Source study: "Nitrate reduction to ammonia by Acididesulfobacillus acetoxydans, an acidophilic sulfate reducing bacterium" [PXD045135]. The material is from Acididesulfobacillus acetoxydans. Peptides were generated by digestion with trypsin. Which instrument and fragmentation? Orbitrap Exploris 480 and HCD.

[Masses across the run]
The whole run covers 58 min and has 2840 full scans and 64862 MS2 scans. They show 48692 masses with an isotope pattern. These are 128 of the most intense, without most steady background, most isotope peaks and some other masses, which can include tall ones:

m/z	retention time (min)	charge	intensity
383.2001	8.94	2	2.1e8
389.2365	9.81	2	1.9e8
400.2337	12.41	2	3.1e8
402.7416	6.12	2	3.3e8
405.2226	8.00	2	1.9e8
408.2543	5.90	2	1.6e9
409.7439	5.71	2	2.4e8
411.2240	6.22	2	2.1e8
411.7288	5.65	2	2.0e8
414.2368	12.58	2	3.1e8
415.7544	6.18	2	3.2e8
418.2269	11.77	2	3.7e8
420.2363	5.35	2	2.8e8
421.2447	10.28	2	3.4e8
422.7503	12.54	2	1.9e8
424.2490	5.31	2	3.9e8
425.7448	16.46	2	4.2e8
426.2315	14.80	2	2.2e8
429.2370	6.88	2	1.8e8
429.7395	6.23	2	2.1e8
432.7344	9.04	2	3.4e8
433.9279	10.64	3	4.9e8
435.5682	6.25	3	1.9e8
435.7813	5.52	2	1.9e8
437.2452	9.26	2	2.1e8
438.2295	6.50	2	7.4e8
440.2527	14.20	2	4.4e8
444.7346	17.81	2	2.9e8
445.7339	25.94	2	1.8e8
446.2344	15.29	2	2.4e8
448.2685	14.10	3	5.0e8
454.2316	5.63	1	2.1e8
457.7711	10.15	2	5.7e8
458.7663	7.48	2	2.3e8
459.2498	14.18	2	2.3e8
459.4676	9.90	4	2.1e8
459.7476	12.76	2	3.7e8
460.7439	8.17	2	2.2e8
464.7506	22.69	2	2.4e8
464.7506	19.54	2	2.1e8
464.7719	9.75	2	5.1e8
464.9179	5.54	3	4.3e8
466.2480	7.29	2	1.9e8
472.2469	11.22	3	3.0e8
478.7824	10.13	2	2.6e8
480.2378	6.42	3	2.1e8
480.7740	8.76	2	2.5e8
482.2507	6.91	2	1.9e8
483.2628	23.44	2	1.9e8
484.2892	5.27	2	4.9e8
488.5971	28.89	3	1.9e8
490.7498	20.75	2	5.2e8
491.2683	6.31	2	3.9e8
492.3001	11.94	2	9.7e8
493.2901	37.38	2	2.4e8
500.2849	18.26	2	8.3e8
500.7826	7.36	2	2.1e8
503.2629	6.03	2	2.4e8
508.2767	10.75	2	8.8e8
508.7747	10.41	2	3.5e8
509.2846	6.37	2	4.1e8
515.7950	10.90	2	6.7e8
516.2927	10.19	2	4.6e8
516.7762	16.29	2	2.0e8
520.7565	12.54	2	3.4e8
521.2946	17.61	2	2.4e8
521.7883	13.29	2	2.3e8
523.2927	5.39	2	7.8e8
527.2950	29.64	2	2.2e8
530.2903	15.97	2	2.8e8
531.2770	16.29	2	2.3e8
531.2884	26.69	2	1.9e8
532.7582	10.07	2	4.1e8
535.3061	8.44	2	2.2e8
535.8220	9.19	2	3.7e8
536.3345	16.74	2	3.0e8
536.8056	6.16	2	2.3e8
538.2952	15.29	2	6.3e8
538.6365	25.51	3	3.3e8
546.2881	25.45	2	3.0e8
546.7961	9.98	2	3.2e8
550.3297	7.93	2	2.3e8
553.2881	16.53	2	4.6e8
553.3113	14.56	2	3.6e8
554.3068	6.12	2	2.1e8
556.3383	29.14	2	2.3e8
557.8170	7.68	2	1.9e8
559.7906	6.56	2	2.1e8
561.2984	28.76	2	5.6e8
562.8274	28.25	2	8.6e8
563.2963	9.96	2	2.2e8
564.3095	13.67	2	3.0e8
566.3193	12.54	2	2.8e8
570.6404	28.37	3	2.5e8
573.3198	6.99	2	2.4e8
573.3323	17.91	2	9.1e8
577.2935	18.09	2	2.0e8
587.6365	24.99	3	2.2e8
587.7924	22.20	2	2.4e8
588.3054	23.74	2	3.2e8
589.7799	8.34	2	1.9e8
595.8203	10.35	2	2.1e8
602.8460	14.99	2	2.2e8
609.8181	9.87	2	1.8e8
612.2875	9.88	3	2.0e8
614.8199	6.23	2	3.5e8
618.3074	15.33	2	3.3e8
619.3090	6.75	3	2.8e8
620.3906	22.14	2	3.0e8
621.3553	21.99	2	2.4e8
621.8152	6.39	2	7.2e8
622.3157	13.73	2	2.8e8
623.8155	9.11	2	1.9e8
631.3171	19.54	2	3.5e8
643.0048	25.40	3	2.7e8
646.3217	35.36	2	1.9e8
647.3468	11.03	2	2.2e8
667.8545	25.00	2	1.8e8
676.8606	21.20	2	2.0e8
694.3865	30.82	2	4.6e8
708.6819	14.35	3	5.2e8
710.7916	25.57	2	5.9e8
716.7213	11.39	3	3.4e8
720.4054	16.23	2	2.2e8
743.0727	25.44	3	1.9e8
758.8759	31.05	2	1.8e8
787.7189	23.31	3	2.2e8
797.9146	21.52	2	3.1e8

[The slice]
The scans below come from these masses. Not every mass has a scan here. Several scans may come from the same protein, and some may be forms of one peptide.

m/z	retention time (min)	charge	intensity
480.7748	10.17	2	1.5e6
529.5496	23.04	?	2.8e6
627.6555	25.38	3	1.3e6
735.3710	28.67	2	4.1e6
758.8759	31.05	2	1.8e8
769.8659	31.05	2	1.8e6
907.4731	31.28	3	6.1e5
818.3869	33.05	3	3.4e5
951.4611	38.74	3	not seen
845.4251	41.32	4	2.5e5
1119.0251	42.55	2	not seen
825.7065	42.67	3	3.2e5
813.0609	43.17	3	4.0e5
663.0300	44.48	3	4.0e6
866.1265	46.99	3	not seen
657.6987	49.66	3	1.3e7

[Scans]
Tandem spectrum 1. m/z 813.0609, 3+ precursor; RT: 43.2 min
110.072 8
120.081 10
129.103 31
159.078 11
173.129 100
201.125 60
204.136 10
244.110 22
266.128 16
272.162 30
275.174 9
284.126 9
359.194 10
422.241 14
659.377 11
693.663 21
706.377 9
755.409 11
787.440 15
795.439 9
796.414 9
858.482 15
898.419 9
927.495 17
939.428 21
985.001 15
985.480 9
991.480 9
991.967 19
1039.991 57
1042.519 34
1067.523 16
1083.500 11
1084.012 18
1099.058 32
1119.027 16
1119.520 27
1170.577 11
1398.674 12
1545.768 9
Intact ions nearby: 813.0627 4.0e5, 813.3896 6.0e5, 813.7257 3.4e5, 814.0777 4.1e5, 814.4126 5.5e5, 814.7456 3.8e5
Annotation:
* 173.129 = a(2)
* 201.125 = b(2)
* 1039.991 = y(19)^2+
* 129.103 = y(1)-H2O
* 272.162 = b(3)
* 1119.520 = y(21)^2+ isotope
* 939.428 = y(9)
* 1119.027 = y(21)^2+
* 1067.523 = y(10)
* 422.241 = y(4)
* 1398.674 = y(13)
* 1083.500 = y(20)^2+
* 159.078 = int AS
* 120.081 = imm(F)
* 204.136 = y(2)
* 359.194 = b(4)
* 898.419 = y(16)^2+
* 275.174 = y(3)
* 284.126 = int PGE
* 1545.768 = y(14)
Peptide call: SIASPGESYFSMIKGMDDVFAGK, 99%

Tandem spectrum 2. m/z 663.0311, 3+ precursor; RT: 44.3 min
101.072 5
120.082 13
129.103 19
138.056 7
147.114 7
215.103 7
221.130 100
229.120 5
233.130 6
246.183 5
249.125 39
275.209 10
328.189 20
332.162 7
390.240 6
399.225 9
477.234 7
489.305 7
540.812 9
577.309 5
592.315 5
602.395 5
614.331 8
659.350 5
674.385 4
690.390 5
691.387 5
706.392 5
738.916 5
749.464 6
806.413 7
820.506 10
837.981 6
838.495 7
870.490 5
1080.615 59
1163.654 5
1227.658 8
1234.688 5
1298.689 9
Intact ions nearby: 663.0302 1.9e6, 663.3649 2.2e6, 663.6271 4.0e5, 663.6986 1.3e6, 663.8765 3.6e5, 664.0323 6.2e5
Annotation:
* 221.130 = a(2)
* 1080.615 = y(9)
* 249.125 = b(2)
* 328.189 = int LDV
* 129.103 = y(1)-H2O
* 120.082 = imm(F)
* 820.506 = y(7)
* 275.209 = y(2)
* 540.812 = y(9)^2+
* 399.225 = int DVLA
* 1298.689 = y(11)
* 1227.658 = y(10)
* 614.331 = y(10)^2+
* 147.114 = y(1)
* 332.162 = int PYA
* 489.305 = y(4)
* 477.234 = b(4)
* 215.103 = int DV
* 749.464 = y(6)
* 390.240 = y(3)
* 602.395 = y(5)
* 706.392 = y(12)^2+
* 592.315 = int PYAFI
* 229.120 = int LD
* 691.387 = int PYAFIV
* 1234.688 = y(11)-CH4SO
* 1163.654 = y(10)-CH4SO
Peptide call: TFLDVLAM[Oxidation]PYAFIVDKK, 99%

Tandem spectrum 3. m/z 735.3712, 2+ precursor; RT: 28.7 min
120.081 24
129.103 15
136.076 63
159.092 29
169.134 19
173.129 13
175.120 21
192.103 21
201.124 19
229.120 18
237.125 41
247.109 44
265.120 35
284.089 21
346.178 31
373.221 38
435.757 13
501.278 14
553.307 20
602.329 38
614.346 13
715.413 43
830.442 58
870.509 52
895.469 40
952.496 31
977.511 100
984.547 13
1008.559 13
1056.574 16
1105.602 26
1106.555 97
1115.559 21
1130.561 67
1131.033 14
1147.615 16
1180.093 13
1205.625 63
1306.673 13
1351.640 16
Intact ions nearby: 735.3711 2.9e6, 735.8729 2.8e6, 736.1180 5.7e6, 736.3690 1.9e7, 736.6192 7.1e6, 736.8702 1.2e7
Annotation:
* 977.511 = y(8)
* 1106.555 = y(9)
* 1205.625 = y(10)
* 136.076 = imm(Y)
* 830.442 = y(7)
* 247.109 = b(2)-H2O
* 715.413 = y(6)
* 237.125 = a(2)
* 602.329 = y(5)
* 373.221 = y(3)
* 265.120 = b(2)
* 346.178 = b(3)-H2O
* 120.081 = imm(F)
* 175.120 = y(1)
* 201.124 = int TV
* 229.120 = int VE
* 501.278 = y(4)
* 173.129 = int TV-CO
* 1306.673 = y(11)
Peptide call: YTVEFDLTQPTR, 99%

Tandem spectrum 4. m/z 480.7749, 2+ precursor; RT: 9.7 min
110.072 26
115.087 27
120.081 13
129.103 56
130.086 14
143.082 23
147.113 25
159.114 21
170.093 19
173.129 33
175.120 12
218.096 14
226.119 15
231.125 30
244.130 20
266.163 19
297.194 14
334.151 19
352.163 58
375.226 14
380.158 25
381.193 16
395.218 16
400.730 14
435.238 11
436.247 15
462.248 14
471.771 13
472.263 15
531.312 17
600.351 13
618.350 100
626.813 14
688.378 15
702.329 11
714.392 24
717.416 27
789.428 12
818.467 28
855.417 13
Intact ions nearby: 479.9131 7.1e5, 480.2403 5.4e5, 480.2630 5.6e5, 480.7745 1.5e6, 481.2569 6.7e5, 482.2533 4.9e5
Annotation:
* 618.350 = y(6)
* 129.103 = y(1)-H2O
* 818.467 = y(8)
* 115.087 = a(2)
* 717.416 = y(7)
* 147.113 = y(1)
* 143.082 = b(2)
* 244.130 = b(3)
* 266.163 = y(5)^2+
* 531.312 = y(5)
* 472.263 = p-NH3^2+
* 226.119 = b(3)-H2O
* 436.247 = y(9)-H2O^2+
* 400.730 = y(8)-H2O^2+
* 130.086 = y(1)-NH3
* 375.226 = y(3)
* 471.771 = p-H2O^2+
Peptide call: AATVSGVVEK, 99%

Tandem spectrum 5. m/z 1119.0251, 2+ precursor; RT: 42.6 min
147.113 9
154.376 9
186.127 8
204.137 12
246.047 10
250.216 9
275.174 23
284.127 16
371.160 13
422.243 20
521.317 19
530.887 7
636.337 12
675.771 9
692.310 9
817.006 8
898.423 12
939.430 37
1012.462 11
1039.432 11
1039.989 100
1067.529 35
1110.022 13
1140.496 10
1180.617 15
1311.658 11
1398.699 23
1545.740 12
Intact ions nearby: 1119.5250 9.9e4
Against scan 1, the neutral mass is about 200.13 Da lighter. The peaks in common include scan 1's y(3), y(4), y(9), y(10), y(13), y(14), y(16)^2+ and y(19)^2+.
Annotation:
* 1039.989 = y(19)^2+
* 939.430 = y(9)
* 1067.529 = y(10)
* 275.174 = y(3)
* 1398.699 = y(13)
* 422.243 = y(4)
* 521.317 = y(5)
* 284.127 = int PGE
* 1180.617 = y(11)
* 371.160 = int SPGE
* 1110.022 = p-H2O^2+
* 898.423 = y(16)^2+
* 636.337 = y(6)
* 1545.740 = y(14)
* 204.137 = y(2)
* 1311.658 = y(12)
* 1039.432 = b(10)-H2O
* 147.113 = y(1)
* 186.127 = y(2)-H2O
Peptide call: ASPGESYFSMIKGMDDVFAGK, 99%

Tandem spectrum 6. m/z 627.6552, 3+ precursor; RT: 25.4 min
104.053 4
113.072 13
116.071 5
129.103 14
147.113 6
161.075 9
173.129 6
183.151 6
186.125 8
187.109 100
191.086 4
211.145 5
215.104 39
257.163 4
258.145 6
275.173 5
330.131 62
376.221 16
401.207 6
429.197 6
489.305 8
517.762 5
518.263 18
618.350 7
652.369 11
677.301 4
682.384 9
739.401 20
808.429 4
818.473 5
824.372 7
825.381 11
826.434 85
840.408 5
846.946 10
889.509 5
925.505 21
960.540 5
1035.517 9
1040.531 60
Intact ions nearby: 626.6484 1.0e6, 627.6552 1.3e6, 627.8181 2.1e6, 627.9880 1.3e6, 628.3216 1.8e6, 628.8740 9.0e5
Against scan 4, the neutral mass is about 920.41 Da heavier. The peaks in common include that scan's y(1), y(6) and y(8).
Annotation:
* 129.103 = y(1)-H2O
* 846.946 = y(17)^2+
* 161.075 = a(2)
* 682.384 = y(14)^2+
* 618.350 = y(6)
* 147.113 = y(1)
* 258.145 = y(2)-H2O
* 960.540 = y(10)
* 889.509 = y(9)
* 818.473 = y(8)
* 104.053 = imm(M)
Peptide call: GMDDVFAGKAATVSGVVEK, 90%
Apparently also in the isolation window: DVDVSSYLTQK, 2+, precursor 627.82. Ions: b(2) 215.104, y(2) 275.173, b(3) 330.131, y(3) 376.221, b(4) 429.197, y(4) 489.305, y(5) 652.369, y(6) 739.401, y(7) 826.434, y(8) 925.505, y(9) 1040.531

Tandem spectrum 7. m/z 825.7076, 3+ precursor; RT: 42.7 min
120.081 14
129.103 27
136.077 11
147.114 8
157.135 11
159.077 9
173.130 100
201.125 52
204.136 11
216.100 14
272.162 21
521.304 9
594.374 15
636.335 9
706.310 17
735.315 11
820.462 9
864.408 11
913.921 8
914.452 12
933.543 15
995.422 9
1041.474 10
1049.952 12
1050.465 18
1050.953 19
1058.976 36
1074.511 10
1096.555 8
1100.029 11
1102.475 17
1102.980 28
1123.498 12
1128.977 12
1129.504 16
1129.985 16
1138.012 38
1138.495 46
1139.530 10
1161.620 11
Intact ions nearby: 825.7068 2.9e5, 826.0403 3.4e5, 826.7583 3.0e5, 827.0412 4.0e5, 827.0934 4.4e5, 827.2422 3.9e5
Annotation:
* 173.130 = a(2)
* 201.125 = b(2)
* 1138.012 = y(21)^2+
* 1058.976 = y(19)^2+
* 1102.980 = y(20)^2+ isotope
* 129.103 = y(1)-H2O
* 272.162 = b(3)
* 1050.465 = y(19)-NH3^2+
* 1102.475 = y(20)^2+
* 1129.504 = y(21)-NH3^2+
* 120.081 = imm(F)
* 1049.952 = y(19)-H2O^2+
* 1128.977 = y(21)-H2O^2+
* 204.136 = y(2)
* 864.408 = y(8)-H2O
* 136.077 = imm(Y)
* 521.304 = y(5)
* 159.077 = int AS
* 636.335 = y(6)
* 147.114 = y(1)
Peptide call: SIASPGESYFSMIKGMDDVFAGK + a calcium ion in place of two protons (+37.947 Da) (site open), 40%; other, 60%

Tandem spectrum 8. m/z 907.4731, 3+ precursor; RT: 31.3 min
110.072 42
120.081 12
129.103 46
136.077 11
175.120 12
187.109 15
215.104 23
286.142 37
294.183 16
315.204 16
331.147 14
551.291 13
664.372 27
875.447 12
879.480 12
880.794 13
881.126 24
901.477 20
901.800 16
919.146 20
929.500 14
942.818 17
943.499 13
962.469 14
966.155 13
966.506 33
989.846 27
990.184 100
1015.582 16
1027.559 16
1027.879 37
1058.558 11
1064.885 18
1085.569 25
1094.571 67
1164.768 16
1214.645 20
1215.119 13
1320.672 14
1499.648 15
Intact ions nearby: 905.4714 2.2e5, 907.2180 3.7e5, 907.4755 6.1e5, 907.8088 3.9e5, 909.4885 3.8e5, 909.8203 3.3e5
Annotation:
* 1094.571 = y(10)
* 129.103 = y(1)-H2O
* 110.072 = imm(H)
* 286.142 = int GDL
* 664.372 = b(6)
* 1085.569 = y(20)^2+
* 901.477 = p-H2O^3+
* 294.183 = y(2)
* 901.800 = p-NH3^3+
* 551.291 = b(5)
* 1215.119 = y(23)^2+
* 120.081 = imm(F)
* 136.077 = imm(Y)
Peptide call: KYTSALPN[Deamidated]QGDLSLHPIGTGPFMFK, 30%; KYTSALPNQGDLSLHPIGTGPFMFK isolated at M+1, 20%; KYTSALPNQ[Deamidated]GDLSLHPIGTGPFMFK, 10%; other, 40%
Either deamidation, or the instrument picked a heavier isotope.

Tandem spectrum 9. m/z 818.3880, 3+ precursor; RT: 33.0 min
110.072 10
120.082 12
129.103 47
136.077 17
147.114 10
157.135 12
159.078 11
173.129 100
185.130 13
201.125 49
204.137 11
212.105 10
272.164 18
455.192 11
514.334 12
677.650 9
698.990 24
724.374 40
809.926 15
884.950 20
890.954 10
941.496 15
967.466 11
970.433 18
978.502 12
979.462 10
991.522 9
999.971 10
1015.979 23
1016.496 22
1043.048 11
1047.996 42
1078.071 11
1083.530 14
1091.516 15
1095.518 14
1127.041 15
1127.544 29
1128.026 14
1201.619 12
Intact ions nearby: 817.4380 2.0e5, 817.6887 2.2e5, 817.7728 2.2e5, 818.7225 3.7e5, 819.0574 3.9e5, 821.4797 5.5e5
Against scan 1, this peptide measures about 15.98 Da heavier. Recurring here: that scan's b(2), b(3) and y(2). Moved by the same mass, divided by the ion's charge: scan 1's y(19)^2+ to 1047.996, y(21)^2+ to 1127.041.
Annotation:
* 173.129 = a(2)
* 201.125 = b(2)
* 129.103 = y(1)-H2O
* 1047.996 = y(19)^2+
* 1127.544 = y(21)^2+ isotope
* 272.164 = b(3)
* 136.077 = imm(Y)
* 1091.516 = y(20)^2+
* 1127.041 = y(21)^2+
* 1083.530 = y(10)
* 120.082 = imm(F)
* 204.137 = y(2)
* 147.114 = y(1)
Peptide call: SIASPGESYFSMIKGM[Oxidation]DDVFAGK, 90%

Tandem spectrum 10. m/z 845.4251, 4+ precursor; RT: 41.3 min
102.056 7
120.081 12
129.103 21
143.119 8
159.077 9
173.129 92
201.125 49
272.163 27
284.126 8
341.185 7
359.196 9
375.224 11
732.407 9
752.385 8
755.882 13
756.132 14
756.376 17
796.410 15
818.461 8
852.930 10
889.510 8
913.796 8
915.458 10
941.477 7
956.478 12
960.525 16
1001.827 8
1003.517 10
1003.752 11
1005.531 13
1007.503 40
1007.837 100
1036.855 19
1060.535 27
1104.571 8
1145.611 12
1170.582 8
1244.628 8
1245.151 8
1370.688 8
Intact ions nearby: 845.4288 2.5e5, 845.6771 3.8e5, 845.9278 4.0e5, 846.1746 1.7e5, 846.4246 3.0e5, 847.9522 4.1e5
Relative to scan 1, this peptide measures about 941.51 Da heavier. Shared peaks include scan 1's b(2), b(3) and b(4).
Annotation:
* 1007.837 = y(29)^3+ isotope
* 173.129 = a(2)
* 201.125 = b(2)
* 1007.503 = y(29)^3+
* 272.163 = b(3)
* 129.103 = y(1)-H2O
* 960.525 = y(10)
* 120.081 = imm(F)
* 375.224 = y(3)
* 159.077 = int AS
* 359.196 = b(4)
* 818.461 = y(8)
* 889.510 = y(9)
* 284.126 = int PGE
* 1170.582 = y(23)^2+
* 341.185 = b(4)-H2O
* 102.056 = imm(E)
Peptide call: SIASPGESYFSMIKGMDDVFAGKAATVSGVVEK, 90%

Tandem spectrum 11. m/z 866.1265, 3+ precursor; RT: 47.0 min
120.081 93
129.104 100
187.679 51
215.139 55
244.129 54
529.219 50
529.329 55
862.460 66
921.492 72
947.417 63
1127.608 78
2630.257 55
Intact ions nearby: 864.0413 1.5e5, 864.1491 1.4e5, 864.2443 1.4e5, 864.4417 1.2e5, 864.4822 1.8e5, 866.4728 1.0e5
Annotation: -
Peptide call: no reliable match

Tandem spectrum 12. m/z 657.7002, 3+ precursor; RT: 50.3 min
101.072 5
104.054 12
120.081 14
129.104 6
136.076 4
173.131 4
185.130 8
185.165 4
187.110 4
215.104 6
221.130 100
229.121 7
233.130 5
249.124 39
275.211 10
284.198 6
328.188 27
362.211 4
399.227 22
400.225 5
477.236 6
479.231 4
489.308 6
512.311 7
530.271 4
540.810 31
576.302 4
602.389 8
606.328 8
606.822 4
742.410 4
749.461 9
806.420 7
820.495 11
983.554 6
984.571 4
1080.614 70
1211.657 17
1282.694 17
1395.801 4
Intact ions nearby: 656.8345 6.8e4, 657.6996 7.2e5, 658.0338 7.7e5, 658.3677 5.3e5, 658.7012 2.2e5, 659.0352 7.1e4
Compared with scan 2, this peptide measures about 15.99 Da lighter. The peaks in common include scan 2's b(4), y(2), y(4), y(5), y(6), y(7), y(9) and y(9)^2+. Shifted by that mass, divided by the ion's charge: that scan's y(10) to 1211.657, y(10)^2+ to 606.328, y(11) to 1282.694.
Annotation:
* 221.130 = a(2)
* 1080.614 = y(9)
* 249.124 = b(2)
* 540.810 = y(9)^2+
* 328.188 = int LDV
* 399.227 = int DVLA
* 1282.694 = y(11)
* 1211.657 = y(10)
* 120.081 = imm(F)
* 104.054 = imm(M)
* 820.495 = y(7)
* 275.211 = y(2)
* 749.461 = y(6)
* 602.389 = y(5)
* 606.328 = y(10)^2+
* 185.130 = int LA
* 229.121 = int LD
* 983.554 = y(8)
* 489.308 = y(4)
* 477.236 = b(4)
* 284.198 = int VLA
* 129.104 = y(1)-H2O
* 215.104 = int DV
* 576.302 = b(5)
* 362.211 = b(3)
* 479.231 = int PYAF
* 187.110 = y(3)-NH3^2+
* 136.076 = imm(Y)
* 742.410 = b(7)-H2O
Peptide call: TFLDVLAMPYAFIVDKK, 99%

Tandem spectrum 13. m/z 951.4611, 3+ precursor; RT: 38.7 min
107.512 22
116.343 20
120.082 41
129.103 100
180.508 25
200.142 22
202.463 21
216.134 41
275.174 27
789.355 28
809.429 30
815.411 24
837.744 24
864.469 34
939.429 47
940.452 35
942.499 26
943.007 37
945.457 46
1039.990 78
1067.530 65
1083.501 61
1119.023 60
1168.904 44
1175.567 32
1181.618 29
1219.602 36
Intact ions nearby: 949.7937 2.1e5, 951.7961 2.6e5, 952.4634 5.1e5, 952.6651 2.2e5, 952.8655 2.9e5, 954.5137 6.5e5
Against scan 1, this peptide measures about 415.20 Da heavier. Recurring here: that scan's y(3), y(9), y(10), y(19)^2+, y(20)^2+ and y(21)^2+.
Annotation:
* 129.103 = y(1)-H2O
* 1039.990 = y(19)^2+
* 1067.530 = y(10)
* 1083.501 = y(20)^2+
* 1119.023 = y(21)^2+
* 939.429 = y(9)
* 945.457 = p-H2O^3+
* 120.082 = imm(F)
* 216.134 = int SK
* 1175.567 = y(22)^2+
* 275.174 = y(3)
Peptide call: EASKSIASPGESYFSMIKGMDDVFAGK, 90%

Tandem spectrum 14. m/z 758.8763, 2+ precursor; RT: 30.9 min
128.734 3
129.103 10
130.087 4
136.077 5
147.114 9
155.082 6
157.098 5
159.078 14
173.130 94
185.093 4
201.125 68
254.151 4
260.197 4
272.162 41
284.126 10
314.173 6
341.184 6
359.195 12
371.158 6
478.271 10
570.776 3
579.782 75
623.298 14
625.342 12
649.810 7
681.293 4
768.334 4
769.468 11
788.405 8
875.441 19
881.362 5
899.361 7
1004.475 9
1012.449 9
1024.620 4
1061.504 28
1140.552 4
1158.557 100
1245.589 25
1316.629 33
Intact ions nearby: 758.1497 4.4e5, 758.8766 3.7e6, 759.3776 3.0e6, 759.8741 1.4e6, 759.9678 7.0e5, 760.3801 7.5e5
Relative to scan 1, this peptide measures about 920.42 Da lighter. The peaks in common include scan 1's b(2), b(3) and b(4). Shifted by that mass, divided by the ion's charge: scan 1's y(14) to 625.342 (y(5) here), y(19)^2+ to 579.782 (y(10)^2+ here), y(20)^2+ to 623.298 (y(11)^2+ here).
Annotation:
* 1158.557 = y(10)
* 173.130 = a(2)
* 579.782 = y(10)^2+
* 201.125 = b(2)
* 272.162 = b(3)
* 1316.629 = y(12)
* 1061.504 = y(9)
* 1245.589 = y(11)
* 875.441 = y(7)
* 623.298 = y(11)^2+
* 159.078 = int AS
* 625.342 = y(5)
* 359.195 = b(4)
* 478.271 = y(4)
* 129.103 = y(1)-H2O
* 284.126 = int PGE
* 147.114 = y(1)
* 1004.475 = y(8)
* 788.405 = y(6)
* 649.810 = y(12)-H2O^2+
* 371.158 = int SPGE
* 341.184 = b(4)-H2O
* 155.082 = int PG
* 136.077 = imm(Y)
* 157.098 = int SP-CO
* 1140.552 = y(10)-H2O
* 260.197 = y(2)
* 254.151 = b(3)-H2O
* 185.093 = int SP
* 681.293 = int PGESYF
* 130.087 = y(1)-NH3
* 570.776 = y(10)-H2O^2+
Peptide call: SIASPGESYFSMIK, 99%

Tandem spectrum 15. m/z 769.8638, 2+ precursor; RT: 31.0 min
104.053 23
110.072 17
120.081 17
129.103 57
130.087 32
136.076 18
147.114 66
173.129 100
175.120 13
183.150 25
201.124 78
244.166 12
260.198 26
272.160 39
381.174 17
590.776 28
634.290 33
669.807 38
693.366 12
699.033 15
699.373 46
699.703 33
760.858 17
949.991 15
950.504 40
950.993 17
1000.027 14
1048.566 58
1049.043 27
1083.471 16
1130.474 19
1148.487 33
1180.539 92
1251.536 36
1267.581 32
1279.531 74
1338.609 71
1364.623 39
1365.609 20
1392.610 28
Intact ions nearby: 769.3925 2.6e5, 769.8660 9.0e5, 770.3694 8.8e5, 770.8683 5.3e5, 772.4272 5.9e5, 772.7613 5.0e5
Compared with scan 14, this peptide measures about 21.97 Da heavier. Recurring here: that scan's b(2), b(3), y(1) and y(2). Moved by the same mass, divided by the ion's charge: scan 14's y(9) to 1083.471, y(10) to 1180.539, y(10)^2+ to 590.776, y(11) to 1267.581, y(11)^2+ to 634.290.
Annotation:
* 173.129 = a(2)
* 1180.539 = y(10)
* 201.124 = b(2)
* 1279.531 = b(12)
* 1338.609 = y(12)
* 147.114 = y(1)
* 129.103 = y(1)-H2O
* 272.160 = b(3)
* 1364.623 = a(13)
* 669.807 = y(12)^2+
* 1251.536 = a(12)
* 634.290 = y(11)^2+
* 1148.487 = b(11)
* 130.087 = y(1)-NH3
* 1267.581 = y(11)
* 590.776 = y(10)^2+
* 1392.610 = b(13)
* 260.198 = y(2)
* 104.053 = imm(M)
* 1130.474 = b(11)-H2O
* 136.076 = imm(Y)
* 120.081 = imm(F)
* 760.858 = p-H2O^2+
* 1083.471 = y(9)
* 244.166 = a(3)
Peptide call: SIASPGESYFSMIK with a sodium ion in place of a proton (+21.982 Da); the site is not settled, 90%

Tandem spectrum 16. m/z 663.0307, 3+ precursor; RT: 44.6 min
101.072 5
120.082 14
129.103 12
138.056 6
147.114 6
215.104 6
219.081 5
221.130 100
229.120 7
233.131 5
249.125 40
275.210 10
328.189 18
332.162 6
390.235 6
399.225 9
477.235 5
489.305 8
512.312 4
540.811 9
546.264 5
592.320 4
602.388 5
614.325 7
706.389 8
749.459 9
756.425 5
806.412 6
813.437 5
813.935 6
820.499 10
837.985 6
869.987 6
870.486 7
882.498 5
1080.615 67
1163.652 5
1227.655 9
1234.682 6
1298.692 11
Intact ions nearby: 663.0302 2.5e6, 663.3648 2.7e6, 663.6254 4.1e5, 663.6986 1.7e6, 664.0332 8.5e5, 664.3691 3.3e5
The same precursor as scan 2 and at about the same time. Shared peaks include scan 2's y(6), y(7), y(9), y(9)^2+, y(10), y(10)^2+, y(11) and y(12)^2+.
Annotation:
* 221.130 = a(2)
* 1080.615 = y(9)
* 249.125 = b(2)
* 328.189 = int LDV
* 120.082 = imm(F)
* 129.103 = y(1)-H2O
* 1298.692 = y(11)
* 275.210 = y(2)
* 820.499 = y(7)
* 540.811 = y(9)^2+
* 1227.655 = y(10)
* 399.225 = int DVLA
* 749.459 = y(6)
* 706.389 = y(12)^2+
* 489.305 = y(4)
* 870.486 = y(15)^2+ isotope
* 229.120 = int LD
* 614.325 = y(10)^2+
* 837.985 = y(15)-CH4SO^2+
* 390.235 = y(3)
* 215.104 = int DV
* 147.114 = y(1)
* 1234.682 = y(11)-CH4SO
* 813.935 = y(14)^2+ isotope
* 869.987 = y(15)^2+
* 332.162 = int PYA
* 477.235 = b(4)
* 602.388 = y(5)
* 1163.652 = y(10)-CH4SO
* 813.437 = y(14)^2+
* 219.081 = int AM[Oxidation]
* 592.320 = int PYAFI
Peptide call: TFLDVLAM[Oxidation]PYAFIVDKK, 99%

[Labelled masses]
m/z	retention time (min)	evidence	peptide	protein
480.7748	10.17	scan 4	AATVSGVVEK	Heme-binding protein A (A0A8S0Y3K4)
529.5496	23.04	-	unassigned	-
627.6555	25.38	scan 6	GMDDVFAGKAATVSGVVEK	Heme-binding protein A (A0A8S0Y3K4)
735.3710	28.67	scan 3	YTVEFDLTQPTR	Heme-binding protein A (A0A8S0Y3K4)
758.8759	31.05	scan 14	SIASPGESYFSMIK	Heme-binding protein A (A0A8S0Y3K4)
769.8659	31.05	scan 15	SIASPGESYFSMIK with a sodium ion in place of a proton (+21.982 Da) (unlocalised)	Heme-binding protein A (A0A8S0Y3K4)
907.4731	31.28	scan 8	KYTSALPN[Deamidated]QGDLSLHPIGTGPFMFK (only a guess)	Heme-binding protein A (A0A8S0Y3K4), if the peptide is right
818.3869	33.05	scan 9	SIASPGESYFSMIKGM[Oxidation]DDVFAGK	Heme-binding protein A (A0A8S0Y3K4)
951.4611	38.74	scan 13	EASKSIASPGESYFSMIKGMDDVFAGK	Heme-binding protein A (A0A8S0Y3K4)
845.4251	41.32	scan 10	SIASPGESYFSMIKGMDDVFAGKAATVSGVVEK	Heme-binding protein A (A0A8S0Y3K4)
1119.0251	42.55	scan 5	ASPGESYFSMIKGMDDVFAGK	Heme-binding protein A (A0A8S0Y3K4)
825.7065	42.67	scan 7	SIASPGESYFSMIKGMDDVFAGK plus a calcium ion in place of two protons (+37.947 Da), site not determined (only a guess)	Heme-binding protein A (A0A8S0Y3K4), if the peptide is right
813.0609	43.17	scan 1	SIASPGESYFSMIKGMDDVFAGK	Heme-binding protein A (A0A8S0Y3K4)
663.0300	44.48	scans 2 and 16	TFLDVLAM[Oxidation]PYAFIVDKK	Heme-binding protein A (A0A8S0Y3K4)
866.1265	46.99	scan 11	unassigned	-
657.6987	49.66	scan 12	TFLDVLAMPYAFIVDKK	Heme-binding protein A (A0A8S0Y3K4)

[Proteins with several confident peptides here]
- Scans 1, 2, 3, 4, 5, 6, 9, 10, 12, 13, 14, 15 and 16: 9 peptides of Heme-binding protein A (DEACI_2838, A0A8S0Y3K4). These scans cover residues 141-177 and 180-208 of its 564 residues. Scans 7 and 8 may belong here too.